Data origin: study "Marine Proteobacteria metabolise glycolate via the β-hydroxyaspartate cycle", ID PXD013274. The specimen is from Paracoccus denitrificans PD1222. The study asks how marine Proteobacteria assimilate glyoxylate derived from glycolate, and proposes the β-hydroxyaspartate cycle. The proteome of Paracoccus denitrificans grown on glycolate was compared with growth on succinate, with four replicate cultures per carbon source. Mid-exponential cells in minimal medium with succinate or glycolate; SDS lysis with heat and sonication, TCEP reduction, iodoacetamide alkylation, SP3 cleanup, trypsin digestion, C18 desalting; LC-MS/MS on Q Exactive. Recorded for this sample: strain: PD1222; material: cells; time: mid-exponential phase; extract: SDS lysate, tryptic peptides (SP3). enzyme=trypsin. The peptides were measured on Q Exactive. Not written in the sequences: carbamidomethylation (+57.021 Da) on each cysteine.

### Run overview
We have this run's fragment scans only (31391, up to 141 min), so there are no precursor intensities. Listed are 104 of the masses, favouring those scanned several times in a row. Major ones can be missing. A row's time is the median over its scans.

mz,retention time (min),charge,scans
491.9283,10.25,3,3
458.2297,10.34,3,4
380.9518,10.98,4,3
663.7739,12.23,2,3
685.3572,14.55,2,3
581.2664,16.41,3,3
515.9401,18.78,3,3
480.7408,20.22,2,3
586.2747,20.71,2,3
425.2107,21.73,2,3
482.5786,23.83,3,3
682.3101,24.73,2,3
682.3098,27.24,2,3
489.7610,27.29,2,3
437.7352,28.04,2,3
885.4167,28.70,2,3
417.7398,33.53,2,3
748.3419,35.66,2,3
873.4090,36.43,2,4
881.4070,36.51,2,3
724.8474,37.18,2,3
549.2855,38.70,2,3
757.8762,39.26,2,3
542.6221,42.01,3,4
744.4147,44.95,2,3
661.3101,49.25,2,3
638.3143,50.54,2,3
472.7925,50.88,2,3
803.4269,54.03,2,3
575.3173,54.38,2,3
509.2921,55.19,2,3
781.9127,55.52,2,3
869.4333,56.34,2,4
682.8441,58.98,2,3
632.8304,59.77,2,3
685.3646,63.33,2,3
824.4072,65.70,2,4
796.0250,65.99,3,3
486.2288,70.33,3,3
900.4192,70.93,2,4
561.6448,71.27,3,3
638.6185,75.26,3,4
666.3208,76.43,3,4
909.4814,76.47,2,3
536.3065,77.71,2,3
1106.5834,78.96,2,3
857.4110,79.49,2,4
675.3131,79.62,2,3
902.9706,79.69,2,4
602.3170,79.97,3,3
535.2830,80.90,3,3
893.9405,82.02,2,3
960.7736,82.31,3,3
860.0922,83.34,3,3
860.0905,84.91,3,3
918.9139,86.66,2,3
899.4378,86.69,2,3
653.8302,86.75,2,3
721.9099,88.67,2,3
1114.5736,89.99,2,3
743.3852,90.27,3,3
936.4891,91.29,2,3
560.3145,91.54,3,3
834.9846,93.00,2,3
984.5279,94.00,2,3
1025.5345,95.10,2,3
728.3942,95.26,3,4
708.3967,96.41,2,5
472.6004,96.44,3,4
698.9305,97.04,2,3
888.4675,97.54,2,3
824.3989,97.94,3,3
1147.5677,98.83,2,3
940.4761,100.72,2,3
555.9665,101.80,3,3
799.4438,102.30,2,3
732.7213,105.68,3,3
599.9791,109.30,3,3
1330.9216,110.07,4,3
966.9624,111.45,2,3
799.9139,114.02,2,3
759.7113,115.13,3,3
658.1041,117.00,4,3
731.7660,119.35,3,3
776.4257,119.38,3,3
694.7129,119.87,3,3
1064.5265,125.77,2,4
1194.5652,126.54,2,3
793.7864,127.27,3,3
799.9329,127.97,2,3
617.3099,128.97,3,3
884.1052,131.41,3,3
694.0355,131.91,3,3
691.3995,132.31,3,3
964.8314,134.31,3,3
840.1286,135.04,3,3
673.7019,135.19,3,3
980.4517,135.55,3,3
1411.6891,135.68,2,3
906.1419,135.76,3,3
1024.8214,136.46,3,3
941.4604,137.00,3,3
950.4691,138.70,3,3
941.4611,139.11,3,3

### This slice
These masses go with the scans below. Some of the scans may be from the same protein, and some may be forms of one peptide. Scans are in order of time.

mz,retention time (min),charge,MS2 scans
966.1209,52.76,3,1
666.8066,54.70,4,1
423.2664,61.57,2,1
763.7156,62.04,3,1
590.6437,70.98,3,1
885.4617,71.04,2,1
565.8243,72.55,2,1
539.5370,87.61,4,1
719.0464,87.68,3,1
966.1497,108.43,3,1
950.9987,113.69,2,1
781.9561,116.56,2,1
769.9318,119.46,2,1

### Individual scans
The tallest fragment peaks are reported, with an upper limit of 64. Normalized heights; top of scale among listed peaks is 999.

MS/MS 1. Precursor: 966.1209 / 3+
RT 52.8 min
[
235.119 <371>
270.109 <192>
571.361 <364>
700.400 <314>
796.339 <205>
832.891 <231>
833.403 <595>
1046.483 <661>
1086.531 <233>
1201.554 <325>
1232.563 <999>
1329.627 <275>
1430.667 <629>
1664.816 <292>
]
Assigned peaks: {"y5": 571.361, "y6 +E": 700.400, "y10": 1086.531, "y11 +D": 1201.554, "y13 +TQ": 1430.667, "y15 +PH": 1664.816, "y15++": 832.891, "b8": 796.339, "b10 +HL": 1046.483, "b11 +W": 1232.563, "b12 +P": 1329.627, "internal PH": 235.119}
Shortlist: {"ACEAGIGHHLWPHTQDAAEDEPVSIR": 0.90}
From: L-threonine aldolase (Pden_3664, A1B887)

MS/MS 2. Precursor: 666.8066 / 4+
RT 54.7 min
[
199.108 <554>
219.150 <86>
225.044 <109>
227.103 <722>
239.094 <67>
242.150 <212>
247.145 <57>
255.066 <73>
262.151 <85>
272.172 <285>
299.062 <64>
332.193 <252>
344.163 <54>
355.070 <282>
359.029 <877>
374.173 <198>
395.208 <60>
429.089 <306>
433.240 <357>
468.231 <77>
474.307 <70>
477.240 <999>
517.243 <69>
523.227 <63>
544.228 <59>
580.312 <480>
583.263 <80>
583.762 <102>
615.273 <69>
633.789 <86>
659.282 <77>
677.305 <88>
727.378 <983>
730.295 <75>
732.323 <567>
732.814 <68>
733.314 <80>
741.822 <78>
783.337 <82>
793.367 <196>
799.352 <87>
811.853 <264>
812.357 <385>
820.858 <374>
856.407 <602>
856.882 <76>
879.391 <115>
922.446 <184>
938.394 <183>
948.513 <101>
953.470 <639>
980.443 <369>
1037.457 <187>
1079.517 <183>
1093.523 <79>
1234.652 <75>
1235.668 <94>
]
Assigned peaks: {"y4": 332.193, "y5 +T": 433.240, "y6 +F": 580.312, "y7 +F": 727.378, "y8 +E": 856.407, "y9 +P": 953.470, "y9++": 477.240, "b2 +VF": 247.145, "b4 +CH": 544.228, "b5 +A": 615.273, "b6 +D": 730.295, "b8 +AH": 938.394, "b9 +V": 1037.457, "b10++ +Q": 583.263, "b11++ +T": 633.789, "b12++ +S": 677.305, "b13++ +E": 741.822, "b15++ +TG": 820.858, "y9-H2O++": 468.231, "b7-H2O": 783.337, "b13-H2O++": 732.814, "b13-NH3++": 733.314, "b15-H2O++": 811.853, "b15-NH3++": 812.357, "a2": 219.150, "internal PE-CO": 199.108, "internal PE": 227.103, "internal PEF": 374.173, "b10++ isotope": 583.762}
Shortlist: {"VFCHADAHVQTSETGAPEFFTGGAK": 0.99}
From: L-threonine aldolase (Pden_3664, A1B887)

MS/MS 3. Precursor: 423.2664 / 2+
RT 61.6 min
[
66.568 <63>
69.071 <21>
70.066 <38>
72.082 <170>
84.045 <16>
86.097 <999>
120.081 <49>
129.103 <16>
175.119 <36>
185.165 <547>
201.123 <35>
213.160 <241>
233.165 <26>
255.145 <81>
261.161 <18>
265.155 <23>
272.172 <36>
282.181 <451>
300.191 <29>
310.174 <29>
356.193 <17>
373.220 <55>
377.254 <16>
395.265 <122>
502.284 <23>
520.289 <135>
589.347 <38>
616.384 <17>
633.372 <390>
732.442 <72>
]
Assigned peaks: {"y1 +R": 175.119, "y2 +P": 272.172, "y3 +T": 373.220, "y4 +F": 520.289, "y5 +L": 633.372, "y6 +V": 732.442, "b2 +IV": 213.160, "y2-NH3": 255.145, "y3-NH3": 356.193, "a2": 185.165, "internal LF-CO": 233.165, "internal LF": 261.161, "imm P": 70.066, "imm V": 72.082, "imm L/I": 86.097, "imm F": 120.081}
Shortlist: {"IVLFTPR": 0.99}
From: Multisubunit potassium/proton antiporter, PhaE subunit (Pden_0700, A1AZW8)

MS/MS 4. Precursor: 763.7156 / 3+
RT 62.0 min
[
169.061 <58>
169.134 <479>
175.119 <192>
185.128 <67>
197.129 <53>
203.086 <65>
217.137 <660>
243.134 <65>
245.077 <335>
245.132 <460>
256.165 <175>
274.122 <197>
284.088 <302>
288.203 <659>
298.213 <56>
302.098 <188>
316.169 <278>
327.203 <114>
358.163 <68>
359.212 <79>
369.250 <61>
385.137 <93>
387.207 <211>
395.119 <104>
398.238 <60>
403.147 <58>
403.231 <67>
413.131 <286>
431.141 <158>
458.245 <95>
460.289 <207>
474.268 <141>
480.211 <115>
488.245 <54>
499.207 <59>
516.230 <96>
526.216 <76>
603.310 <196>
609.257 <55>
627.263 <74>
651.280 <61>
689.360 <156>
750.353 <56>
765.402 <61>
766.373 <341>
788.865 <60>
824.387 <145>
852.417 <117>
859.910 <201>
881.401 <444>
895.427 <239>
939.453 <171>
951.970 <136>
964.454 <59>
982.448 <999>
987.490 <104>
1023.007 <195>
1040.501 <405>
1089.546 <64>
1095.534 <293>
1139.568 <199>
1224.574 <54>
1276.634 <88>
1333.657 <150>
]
Assigned peaks: {"y1 +R": 175.119, "y4 +AIT": 460.289, "y7 +GGD": 689.360, "y8 +Y": 852.417, "y9 +S": 939.453, "y10 +T": 1040.501, "y11 +V": 1139.568, "y12 +H": 1276.634, "y13 +G": 1333.657, "y15++ +NE": 788.865, "y16++ +A": 824.387, "y17++ +A": 859.910, "y18++ +A": 895.427, "y19++ +L": 951.970, "y20++ +A": 987.490, "y21++ +A": 1023.007, "b2 +IM": 245.132, "b3 +A": 316.169, "b4 +A": 387.207, "a2": 217.137, "a4": 359.212, "internal AAL": 256.165, "internal MAA": 274.122, "internal AALA": 327.203}
Shortlist: {"IMAALAAANEGHVTSYGGDAITR": 0.99}
From: L-threonine aldolase (Pden_3664, A1B887)
Apparently also in the isolation window: EGDELTDYEADLR, charge 2, m/z 763.34; its peaks: y2 288.203, b3 302.098, y3 403.231, b4 431.141, y4 474.268, y5 603.310, y6 766.373, y7 881.401, y8 982.448, y9 1095.534, y10 1224.574

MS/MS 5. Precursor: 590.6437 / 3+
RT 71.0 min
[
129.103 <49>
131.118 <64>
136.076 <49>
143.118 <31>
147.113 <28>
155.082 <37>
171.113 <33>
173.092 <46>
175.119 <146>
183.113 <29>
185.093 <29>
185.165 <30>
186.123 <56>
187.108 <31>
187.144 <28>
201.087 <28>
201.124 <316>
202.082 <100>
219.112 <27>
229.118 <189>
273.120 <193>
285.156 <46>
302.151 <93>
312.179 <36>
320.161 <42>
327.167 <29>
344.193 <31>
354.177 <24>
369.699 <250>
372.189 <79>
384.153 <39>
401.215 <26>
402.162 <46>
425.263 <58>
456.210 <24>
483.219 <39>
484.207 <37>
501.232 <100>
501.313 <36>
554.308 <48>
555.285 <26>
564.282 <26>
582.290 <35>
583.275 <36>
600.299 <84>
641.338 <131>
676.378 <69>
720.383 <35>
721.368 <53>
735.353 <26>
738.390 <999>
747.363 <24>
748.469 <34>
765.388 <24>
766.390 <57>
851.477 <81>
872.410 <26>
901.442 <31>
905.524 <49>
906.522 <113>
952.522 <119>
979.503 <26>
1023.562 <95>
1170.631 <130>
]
Assigned peaks: {"y1 +R": 175.119, "y2 +H": 312.179, "y3 +L": 425.263, "y4 +E": 554.308, "y5 +S": 641.338, "y6 +P": 738.390, "y6++": 369.699, "y7 +I": 851.477, "y8 +T": 952.522, "y9 +A": 1023.562, "y10 +F": 1170.631, "b2 +VE": 229.118, "b5 +SNA": 501.232, "b6 +V": 600.299, "b7 +F": 747.363, "y6-H2O": 720.383, "y6-NH3": 721.368, "b5-H2O": 483.219, "b5-NH3": 484.207, "b6-H2O": 582.290, "b6-NH3": 583.275, "b9-H2O": 901.442, "a2": 201.124, "internal AV-CO": 143.118, "internal AT-H2O": 155.082, "internal AV": 171.113, "internal AT": 173.092, "internal PS": 185.093, "internal SN": 202.082, "internal FA": 219.112, "internal SNA": 273.120, "internal NAV": 285.156, "internal FAT-H2O": 302.151, "internal FAT": 320.161, "internal SNAV": 372.189, "internal ESNA": 402.162, "internal PSELH": 564.282}
Shortlist: {"VESNAVFATIPSELHR": 0.99}
From: L-threonine aldolase (Pden_3664, A1B887)

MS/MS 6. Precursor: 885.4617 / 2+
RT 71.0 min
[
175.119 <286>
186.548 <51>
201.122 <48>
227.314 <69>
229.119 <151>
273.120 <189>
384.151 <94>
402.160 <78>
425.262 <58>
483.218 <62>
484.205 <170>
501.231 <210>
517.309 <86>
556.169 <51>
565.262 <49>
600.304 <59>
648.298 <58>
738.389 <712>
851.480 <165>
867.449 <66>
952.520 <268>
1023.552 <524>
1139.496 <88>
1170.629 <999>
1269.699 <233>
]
Same neutral mass as scan 5, in a different charge state and at about the same time. The peaks in common include that scan's b6, y1, y3, y6, y7, y8, y9 and y10.
Assigned peaks: {"y1 +R": 175.119, "y3 +LH": 425.262, "y6 +PSE": 738.389, "y7 +I": 851.480, "y8 +T": 952.520, "y9 +A": 1023.552, "y10 +F": 1170.629, "y11 +V": 1269.699, "b2 +VE": 229.119, "b5 +SNA": 501.231, "b6 +V": 600.304, "b5-H2O": 483.218, "b5-NH3": 484.205, "a2": 201.122, "internal SNA": 273.120, "internal ESNA": 402.160}
Shortlist: {"VESNAVFATIPSELHR": 0.99}
From: L-threonine aldolase (Pden_3664, A1B887)

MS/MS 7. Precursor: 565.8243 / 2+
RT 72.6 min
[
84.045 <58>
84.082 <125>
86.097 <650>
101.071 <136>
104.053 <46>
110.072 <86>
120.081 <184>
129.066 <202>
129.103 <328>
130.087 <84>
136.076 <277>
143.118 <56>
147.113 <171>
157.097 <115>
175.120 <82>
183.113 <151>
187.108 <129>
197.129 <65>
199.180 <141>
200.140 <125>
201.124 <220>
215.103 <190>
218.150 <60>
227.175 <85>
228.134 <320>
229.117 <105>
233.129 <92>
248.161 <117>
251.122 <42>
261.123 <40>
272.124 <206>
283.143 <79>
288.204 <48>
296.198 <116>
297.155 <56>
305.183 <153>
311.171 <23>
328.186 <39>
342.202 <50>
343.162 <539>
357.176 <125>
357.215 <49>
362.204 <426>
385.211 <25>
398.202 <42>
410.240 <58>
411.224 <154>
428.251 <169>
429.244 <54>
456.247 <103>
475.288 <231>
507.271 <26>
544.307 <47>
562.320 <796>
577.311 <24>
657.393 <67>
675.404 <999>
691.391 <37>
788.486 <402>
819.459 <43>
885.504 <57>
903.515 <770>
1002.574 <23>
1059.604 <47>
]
Assigned peaks: {"y1 +K": 147.113, "y2 +T": 248.161, "y3 +G": 305.183, "y4 +G": 362.204, "y5 +L": 475.288, "y6 +S": 562.320, "y7 +L": 675.404, "y8 +I": 788.486, "y9 +D": 903.515, "y11 +GV": 1059.604, "b2 +AG": 129.066, "b3 +V": 228.134, "b4 +D": 343.162, "b5 +I": 456.247, "y1-H2O": 129.103, "y1-NH3": 130.087, "y6-H2O": 544.307, "y7-H2O": 657.393, "y9-H2O": 885.504, "a2": 101.071, "a3": 200.140, "a5": 428.251, "internal GV": 157.097, "internal LS-H2O": 183.113, "internal VD-CO": 187.108, "internal IL-CO": 199.180, "internal LS": 201.124, "internal VD": 215.103, "internal IL": 227.175, "internal DI": 229.117, "internal GVD": 272.124, "internal VDI": 328.186, "internal DIL": 342.202, "internal GVDI": 385.211, "imm K-NH3": 84.082, "imm L/I": 86.097}
Shortlist: {"AGVDILSLGGTK": 0.99}
From: L-threonine aldolase (Pden_3664, A1B887)

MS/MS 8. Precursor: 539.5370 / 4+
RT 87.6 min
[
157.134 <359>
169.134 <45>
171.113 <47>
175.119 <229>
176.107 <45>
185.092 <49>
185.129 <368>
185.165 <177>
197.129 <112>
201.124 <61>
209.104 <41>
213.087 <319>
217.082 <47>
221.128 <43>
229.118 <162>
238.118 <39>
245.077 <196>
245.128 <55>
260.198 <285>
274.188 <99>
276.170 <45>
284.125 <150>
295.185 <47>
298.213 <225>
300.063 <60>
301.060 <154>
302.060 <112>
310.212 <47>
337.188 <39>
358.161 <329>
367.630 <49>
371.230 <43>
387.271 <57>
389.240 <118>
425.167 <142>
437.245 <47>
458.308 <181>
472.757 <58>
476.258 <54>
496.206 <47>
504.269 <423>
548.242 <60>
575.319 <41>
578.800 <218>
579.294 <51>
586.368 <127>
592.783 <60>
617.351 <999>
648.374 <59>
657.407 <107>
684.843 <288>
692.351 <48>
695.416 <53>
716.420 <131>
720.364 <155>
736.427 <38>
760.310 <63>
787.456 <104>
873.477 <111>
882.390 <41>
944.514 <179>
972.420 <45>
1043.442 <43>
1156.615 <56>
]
Assigned peaks: {"y2 +IK": 260.198, "y3 +E": 389.240, "y4 +D": 504.269, "y5 +L": 617.351, "y6 +V": 716.420, "y7 +A": 787.456, "b2 +AL": 185.129, "b3 +L": 298.213, "b7": 736.427, "b8 +H": 873.477, "b8++": 437.245, "b9 +A": 944.514, "b9++": 472.757, "b11++ +PD": 578.800, "b13++ +PD": 684.843, "b14++ +A": 720.364, "y3-H2O": 371.230, "a2": 157.134, "internal AV": 171.113, "internal PD-CO": 185.092, "internal LD-CO": 201.124, "internal HA": 209.104, "internal PD": 213.087, "internal DE-CO": 217.082, "internal LD": 229.118, "internal DE": 245.077, "internal APD": 284.125, "internal LDE": 358.161, "internal PDPD": 425.167, "internal PDPDA": 496.206}
Shortlist: {"ALLVHAMHAPDPDAVLDEIK": 0.99}
From: Multisubunit potassium/proton antiporter, PhaE subunit (Pden_0700, A1AZW8)

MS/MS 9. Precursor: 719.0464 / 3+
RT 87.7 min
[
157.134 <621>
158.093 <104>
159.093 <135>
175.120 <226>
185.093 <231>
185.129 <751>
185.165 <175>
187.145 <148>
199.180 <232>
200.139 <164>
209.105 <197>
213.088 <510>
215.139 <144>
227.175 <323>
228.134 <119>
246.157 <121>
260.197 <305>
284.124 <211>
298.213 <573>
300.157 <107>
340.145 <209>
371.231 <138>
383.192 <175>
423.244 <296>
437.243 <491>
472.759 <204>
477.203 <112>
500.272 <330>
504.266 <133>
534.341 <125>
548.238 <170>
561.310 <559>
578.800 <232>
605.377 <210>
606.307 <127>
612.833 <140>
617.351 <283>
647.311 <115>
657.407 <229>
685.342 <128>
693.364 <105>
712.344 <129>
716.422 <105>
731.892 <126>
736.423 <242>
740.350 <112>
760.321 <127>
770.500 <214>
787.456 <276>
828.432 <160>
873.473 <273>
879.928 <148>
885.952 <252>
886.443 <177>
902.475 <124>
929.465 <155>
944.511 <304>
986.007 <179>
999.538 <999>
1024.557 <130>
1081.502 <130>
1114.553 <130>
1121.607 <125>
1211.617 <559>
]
The same neutral mass as scan 8, in a different charge state and at about the same time. Shared peaks include that scan's b9, b9++, b11++, y2, y4, y5, y6 and y7.
Assigned peaks: {"y2 +IK": 260.197, "y4 +DE": 504.266, "y5 +L": 617.351, "y6 +V": 716.422, "y7 +A": 787.456, "y8 +D": 902.475, "y9 +P": 999.538, "y9++": 500.272, "y10 +D": 1114.553, "y11 +P": 1211.617, "y11++": 606.307, "y16++": 879.928, "y17++ +V": 929.465, "y18++ +L": 986.007, "b2 +AL": 185.129, "b3 +L": 298.213, "b5 +VH": 534.341, "b6 +A": 605.377, "b7 +M": 736.423, "b8 +H": 873.473, "b8++": 437.243, "b9 +A": 944.511, "b9++": 472.759, "b11++ +PD": 578.800, "y3-H2O": 371.231, "a2": 157.134, "internal PD-CO": 185.093, "internal LL-CO": 199.180, "internal HA": 209.105, "internal PD": 213.088, "internal LL": 227.175, "internal APD": 284.124, "internal HAM": 340.145, "internal PDAV": 383.192, "internal HAMH": 477.203}
Shortlist: {"ALLVHAMHAPDPDAVLDEIK": 0.99}
From: Multisubunit potassium/proton antiporter, PhaE subunit (Pden_0700, A1AZW8)

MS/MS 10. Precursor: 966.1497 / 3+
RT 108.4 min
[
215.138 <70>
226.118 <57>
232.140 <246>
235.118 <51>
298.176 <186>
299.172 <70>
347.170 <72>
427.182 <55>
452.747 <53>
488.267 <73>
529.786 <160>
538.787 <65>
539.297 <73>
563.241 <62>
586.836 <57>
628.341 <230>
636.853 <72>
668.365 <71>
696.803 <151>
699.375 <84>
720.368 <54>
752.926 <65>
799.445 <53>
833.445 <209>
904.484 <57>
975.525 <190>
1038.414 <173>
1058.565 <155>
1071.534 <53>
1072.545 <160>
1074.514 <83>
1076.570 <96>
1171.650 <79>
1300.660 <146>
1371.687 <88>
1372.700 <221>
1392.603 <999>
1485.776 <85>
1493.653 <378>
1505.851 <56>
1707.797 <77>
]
Assigned peaks: {"y2 +GR": 232.140, "y3 +D": 347.170, "y5 +SE": 563.241, "y9": 1038.414, "y13": 1392.603, "y13++": 696.803, "y14 +T": 1493.653, "y16 +TL": 1707.797, "b2 +HP": 235.118, "b7": 720.368, "b8 +L": 833.445, "b9 +A": 904.484, "b9++": 452.747, "b10 +A": 975.525, "b10++": 488.267, "b11 +T": 1076.570, "b11++": 538.787, "b15++": 752.926, "y27-NH3++": 1371.687, "b11-H2O": 1058.565, "b11-H2O++": 529.786, "b12-H2O": 1171.650, "b13-H2O++": 636.853, "internal IT": 215.138}
Shortlist: {"HPEAITALAATITLTPGTVSCDLSEDGR": 0.90}
From: Multisubunit potassium/proton antiporter, PhaE subunit (Pden_0700, A1AZW8)

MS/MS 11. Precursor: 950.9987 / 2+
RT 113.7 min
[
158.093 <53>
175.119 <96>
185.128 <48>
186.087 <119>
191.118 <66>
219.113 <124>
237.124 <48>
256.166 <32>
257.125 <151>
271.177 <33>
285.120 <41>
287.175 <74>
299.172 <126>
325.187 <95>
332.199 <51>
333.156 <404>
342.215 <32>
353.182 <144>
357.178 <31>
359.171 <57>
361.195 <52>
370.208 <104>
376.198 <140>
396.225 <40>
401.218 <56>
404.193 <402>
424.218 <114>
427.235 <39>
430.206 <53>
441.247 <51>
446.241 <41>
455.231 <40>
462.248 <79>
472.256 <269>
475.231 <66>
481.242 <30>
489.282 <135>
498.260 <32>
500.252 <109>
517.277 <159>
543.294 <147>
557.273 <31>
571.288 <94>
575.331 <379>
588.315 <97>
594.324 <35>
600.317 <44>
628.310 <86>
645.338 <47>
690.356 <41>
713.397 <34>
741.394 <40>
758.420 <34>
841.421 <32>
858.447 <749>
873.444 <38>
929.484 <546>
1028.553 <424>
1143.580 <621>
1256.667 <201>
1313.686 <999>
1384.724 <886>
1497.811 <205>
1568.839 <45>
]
Assigned peaks: {"y1 +R": 175.119, "y2 +W": 361.195, "y3 +T": 462.248, "y4 +L": 575.331, "y5 +D": 690.356, "y7 +PA": 858.447, "y8 +A": 929.484, "y9 +V": 1028.553, "y10 +D": 1143.580, "y11 +L": 1256.667, "y12 +G": 1313.686, "y13 +A": 1384.724, "y14 +L": 1497.811, "y15 +A": 1568.839, "b2 +FA": 219.113, "b3 +N": 333.156, "b4 +A": 404.193, "b5 +L": 517.277, "b6 +A": 588.315, "b7 +G": 645.338, "b8 +L": 758.420, "b9 +D": 873.444, "y1-NH3": 158.093, "y7-NH3": 841.421, "b5-NH3": 500.252, "b6-NH3": 571.288, "b7-NH3": 628.310, "b8-NH3": 741.394, "a2": 191.118, "a4": 376.198, "a5": 489.282, "internal AL": 185.128, "internal AN": 186.087, "internal ALA": 256.166, "internal ANA": 257.125, "internal NAL": 299.172, "internal AGLD": 357.178, "internal ANAL": 370.208, "internal LTW": 401.218}
Shortlist: {"FANALAGLDVAPADLTWR": 0.99}
From: L-threonine aldolase (Pden_3664, A1B887)

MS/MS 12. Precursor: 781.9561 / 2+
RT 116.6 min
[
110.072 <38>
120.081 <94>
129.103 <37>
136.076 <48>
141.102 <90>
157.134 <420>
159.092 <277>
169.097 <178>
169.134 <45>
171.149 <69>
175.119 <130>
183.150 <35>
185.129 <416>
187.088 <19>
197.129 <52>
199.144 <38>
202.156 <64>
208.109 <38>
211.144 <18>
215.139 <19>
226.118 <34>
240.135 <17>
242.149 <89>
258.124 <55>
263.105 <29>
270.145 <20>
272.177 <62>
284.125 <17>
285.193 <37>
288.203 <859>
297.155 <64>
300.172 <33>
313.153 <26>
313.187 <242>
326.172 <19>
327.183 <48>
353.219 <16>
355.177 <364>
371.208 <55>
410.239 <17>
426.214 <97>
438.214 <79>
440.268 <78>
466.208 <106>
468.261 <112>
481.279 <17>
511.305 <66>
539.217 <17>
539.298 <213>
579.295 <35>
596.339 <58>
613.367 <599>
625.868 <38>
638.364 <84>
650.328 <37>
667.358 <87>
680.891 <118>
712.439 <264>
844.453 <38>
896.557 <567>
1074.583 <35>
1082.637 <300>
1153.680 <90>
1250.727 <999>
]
Assigned peaks: {"y1 +R": 175.119, "y2 +L": 288.203, "y5 +PLD": 613.367, "y6 +V": 712.439, "y8 +IA": 896.557, "y9 +W": 1082.637, "y10 +A": 1153.680, "y11 +P": 1250.727, "y11++": 625.868, "b2 +AL": 185.129, "b3 +Q": 313.187, "b4 +P": 410.239, "b5 +A": 481.279, "b6 +W": 667.358, "y5-NH3": 596.339, "y8-NH3++": 440.268, "y12-H2O++": 680.891, "b6-NH3": 650.328, "a2": 157.134, "a3": 285.193, "internal PA-CO": 141.102, "internal PA": 169.097, "internal VP-CO": 169.134, "internal PL-CO": 183.150, "internal VP": 197.129, "internal PL": 211.144, "internal QP": 226.118, "internal LQ": 242.149, "internal AW": 258.124, "internal WI-CO": 272.177, "internal QPA": 297.155, "internal WI": 300.172, "internal PLD": 326.172, "internal PAW": 355.177, "internal AWI": 371.208, "internal PAWI": 468.261, "internal PAWIA": 539.298, "internal PAWIAV": 638.364, "imm W": 159.092}
Shortlist: {"ALQPAWIAVPLDLR": 0.99}
From: Multisubunit potassium/proton antiporter, PhaE subunit (Pden_0700, A1AZW8)

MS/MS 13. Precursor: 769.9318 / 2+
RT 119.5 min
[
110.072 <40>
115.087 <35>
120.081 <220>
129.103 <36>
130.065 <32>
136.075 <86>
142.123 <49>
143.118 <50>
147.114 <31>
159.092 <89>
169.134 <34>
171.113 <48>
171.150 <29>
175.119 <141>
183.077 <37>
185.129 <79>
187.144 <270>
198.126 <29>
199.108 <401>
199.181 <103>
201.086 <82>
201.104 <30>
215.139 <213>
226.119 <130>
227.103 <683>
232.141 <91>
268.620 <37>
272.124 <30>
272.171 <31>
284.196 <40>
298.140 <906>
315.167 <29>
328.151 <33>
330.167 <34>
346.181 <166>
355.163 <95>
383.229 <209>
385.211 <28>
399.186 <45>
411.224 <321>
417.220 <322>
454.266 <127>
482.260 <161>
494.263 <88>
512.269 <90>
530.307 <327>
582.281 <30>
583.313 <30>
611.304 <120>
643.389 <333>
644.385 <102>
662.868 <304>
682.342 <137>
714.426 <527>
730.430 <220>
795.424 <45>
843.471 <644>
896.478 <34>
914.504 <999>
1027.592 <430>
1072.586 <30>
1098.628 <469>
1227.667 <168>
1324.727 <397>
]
Assigned peaks: {"y1 +R": 175.119, "y2 +G": 232.141, "y3 +N": 346.181, "y4 +A": 417.220, "y5 +L": 530.307, "y6 +L": 643.389, "y7 +A": 714.426, "y8 +E": 843.471, "y9 +A": 914.504, "y10 +L": 1027.592, "y11 +A": 1098.628, "y12 +E": 1227.667, "y13 +P": 1324.727, "y13++": 662.868, "b2 +IT": 215.139, "b5 +PEA": 512.269, "b9": 896.478, "b5-H2O": 494.263, "a2": 187.144, "a3": 284.196, "internal TP-CO": 171.113, "internal EA-H2O": 183.077, "internal AL": 185.129, "internal TP": 199.108, "internal EA": 201.086, "internal PE": 227.103, "internal AEA": 272.124, "internal PEA": 298.140, "internal TPE": 328.151, "internal EALA": 385.211, "internal TPEA": 399.186, "internal PEAL": 411.224, "internal PEALA": 482.260, "internal PEALAE": 611.304}
Shortlist: {"ITPEALAEALLANGR": 0.99}
From: L-threonine aldolase (Pden_3664, A1B887)

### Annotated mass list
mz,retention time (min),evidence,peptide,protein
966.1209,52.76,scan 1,ACEAGIGHHLWPHTQDAAEDEPVSIR,L-threonine aldolase (A1B887)
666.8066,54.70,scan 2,VFCHADAHVQTSETGAPEFFTGGAK,L-threonine aldolase (A1B887)
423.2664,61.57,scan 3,IVLFTPR,"Multisubunit potassium/proton antiporter, PhaE subunit (A1AZW8)"
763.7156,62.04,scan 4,IMAALAAANEGHVTSYGGDAITR,L-threonine aldolase (A1B887)
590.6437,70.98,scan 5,VESNAVFATIPSELHR,L-threonine aldolase (A1B887)
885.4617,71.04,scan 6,VESNAVFATIPSELHR,L-threonine aldolase (A1B887)
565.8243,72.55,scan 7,AGVDILSLGGTK,L-threonine aldolase (A1B887)
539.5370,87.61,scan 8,ALLVHAMHAPDPDAVLDEIK,"Multisubunit potassium/proton antiporter, PhaE subunit (A1AZW8)"
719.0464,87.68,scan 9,ALLVHAMHAPDPDAVLDEIK,"Multisubunit potassium/proton antiporter, PhaE subunit (A1AZW8)"
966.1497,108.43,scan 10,HPEAITALAATITLTPGTVSCDLSEDGR,"Multisubunit potassium/proton antiporter, PhaE subunit (A1AZW8)"
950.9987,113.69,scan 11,FANALAGLDVAPADLTWR,L-threonine aldolase (A1B887)
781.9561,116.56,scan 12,ALQPAWIAVPLDLR,"Multisubunit potassium/proton antiporter, PhaE subunit (A1AZW8)"
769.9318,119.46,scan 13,ITPEALAEALLANGR,L-threonine aldolase (A1B887)

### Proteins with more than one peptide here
- Scans 1, 2, 4, 5, 6, 7, 11 and 13: 7 peptides of L-threonine aldolase (Pden_3664, A1B887). These scans cover residues 15-37, 78-102, 113-127, 176-205, 285-300 and 302-327 of its 347 residues.
- Scans 3, 8, 9, 10 and 12: 4 peptides of Multisubunit potassium/proton antiporter, PhaE subunit (Pden_0700, A1AZW8). These scans cover residues 82-88 and 90-151 of its 163 residues.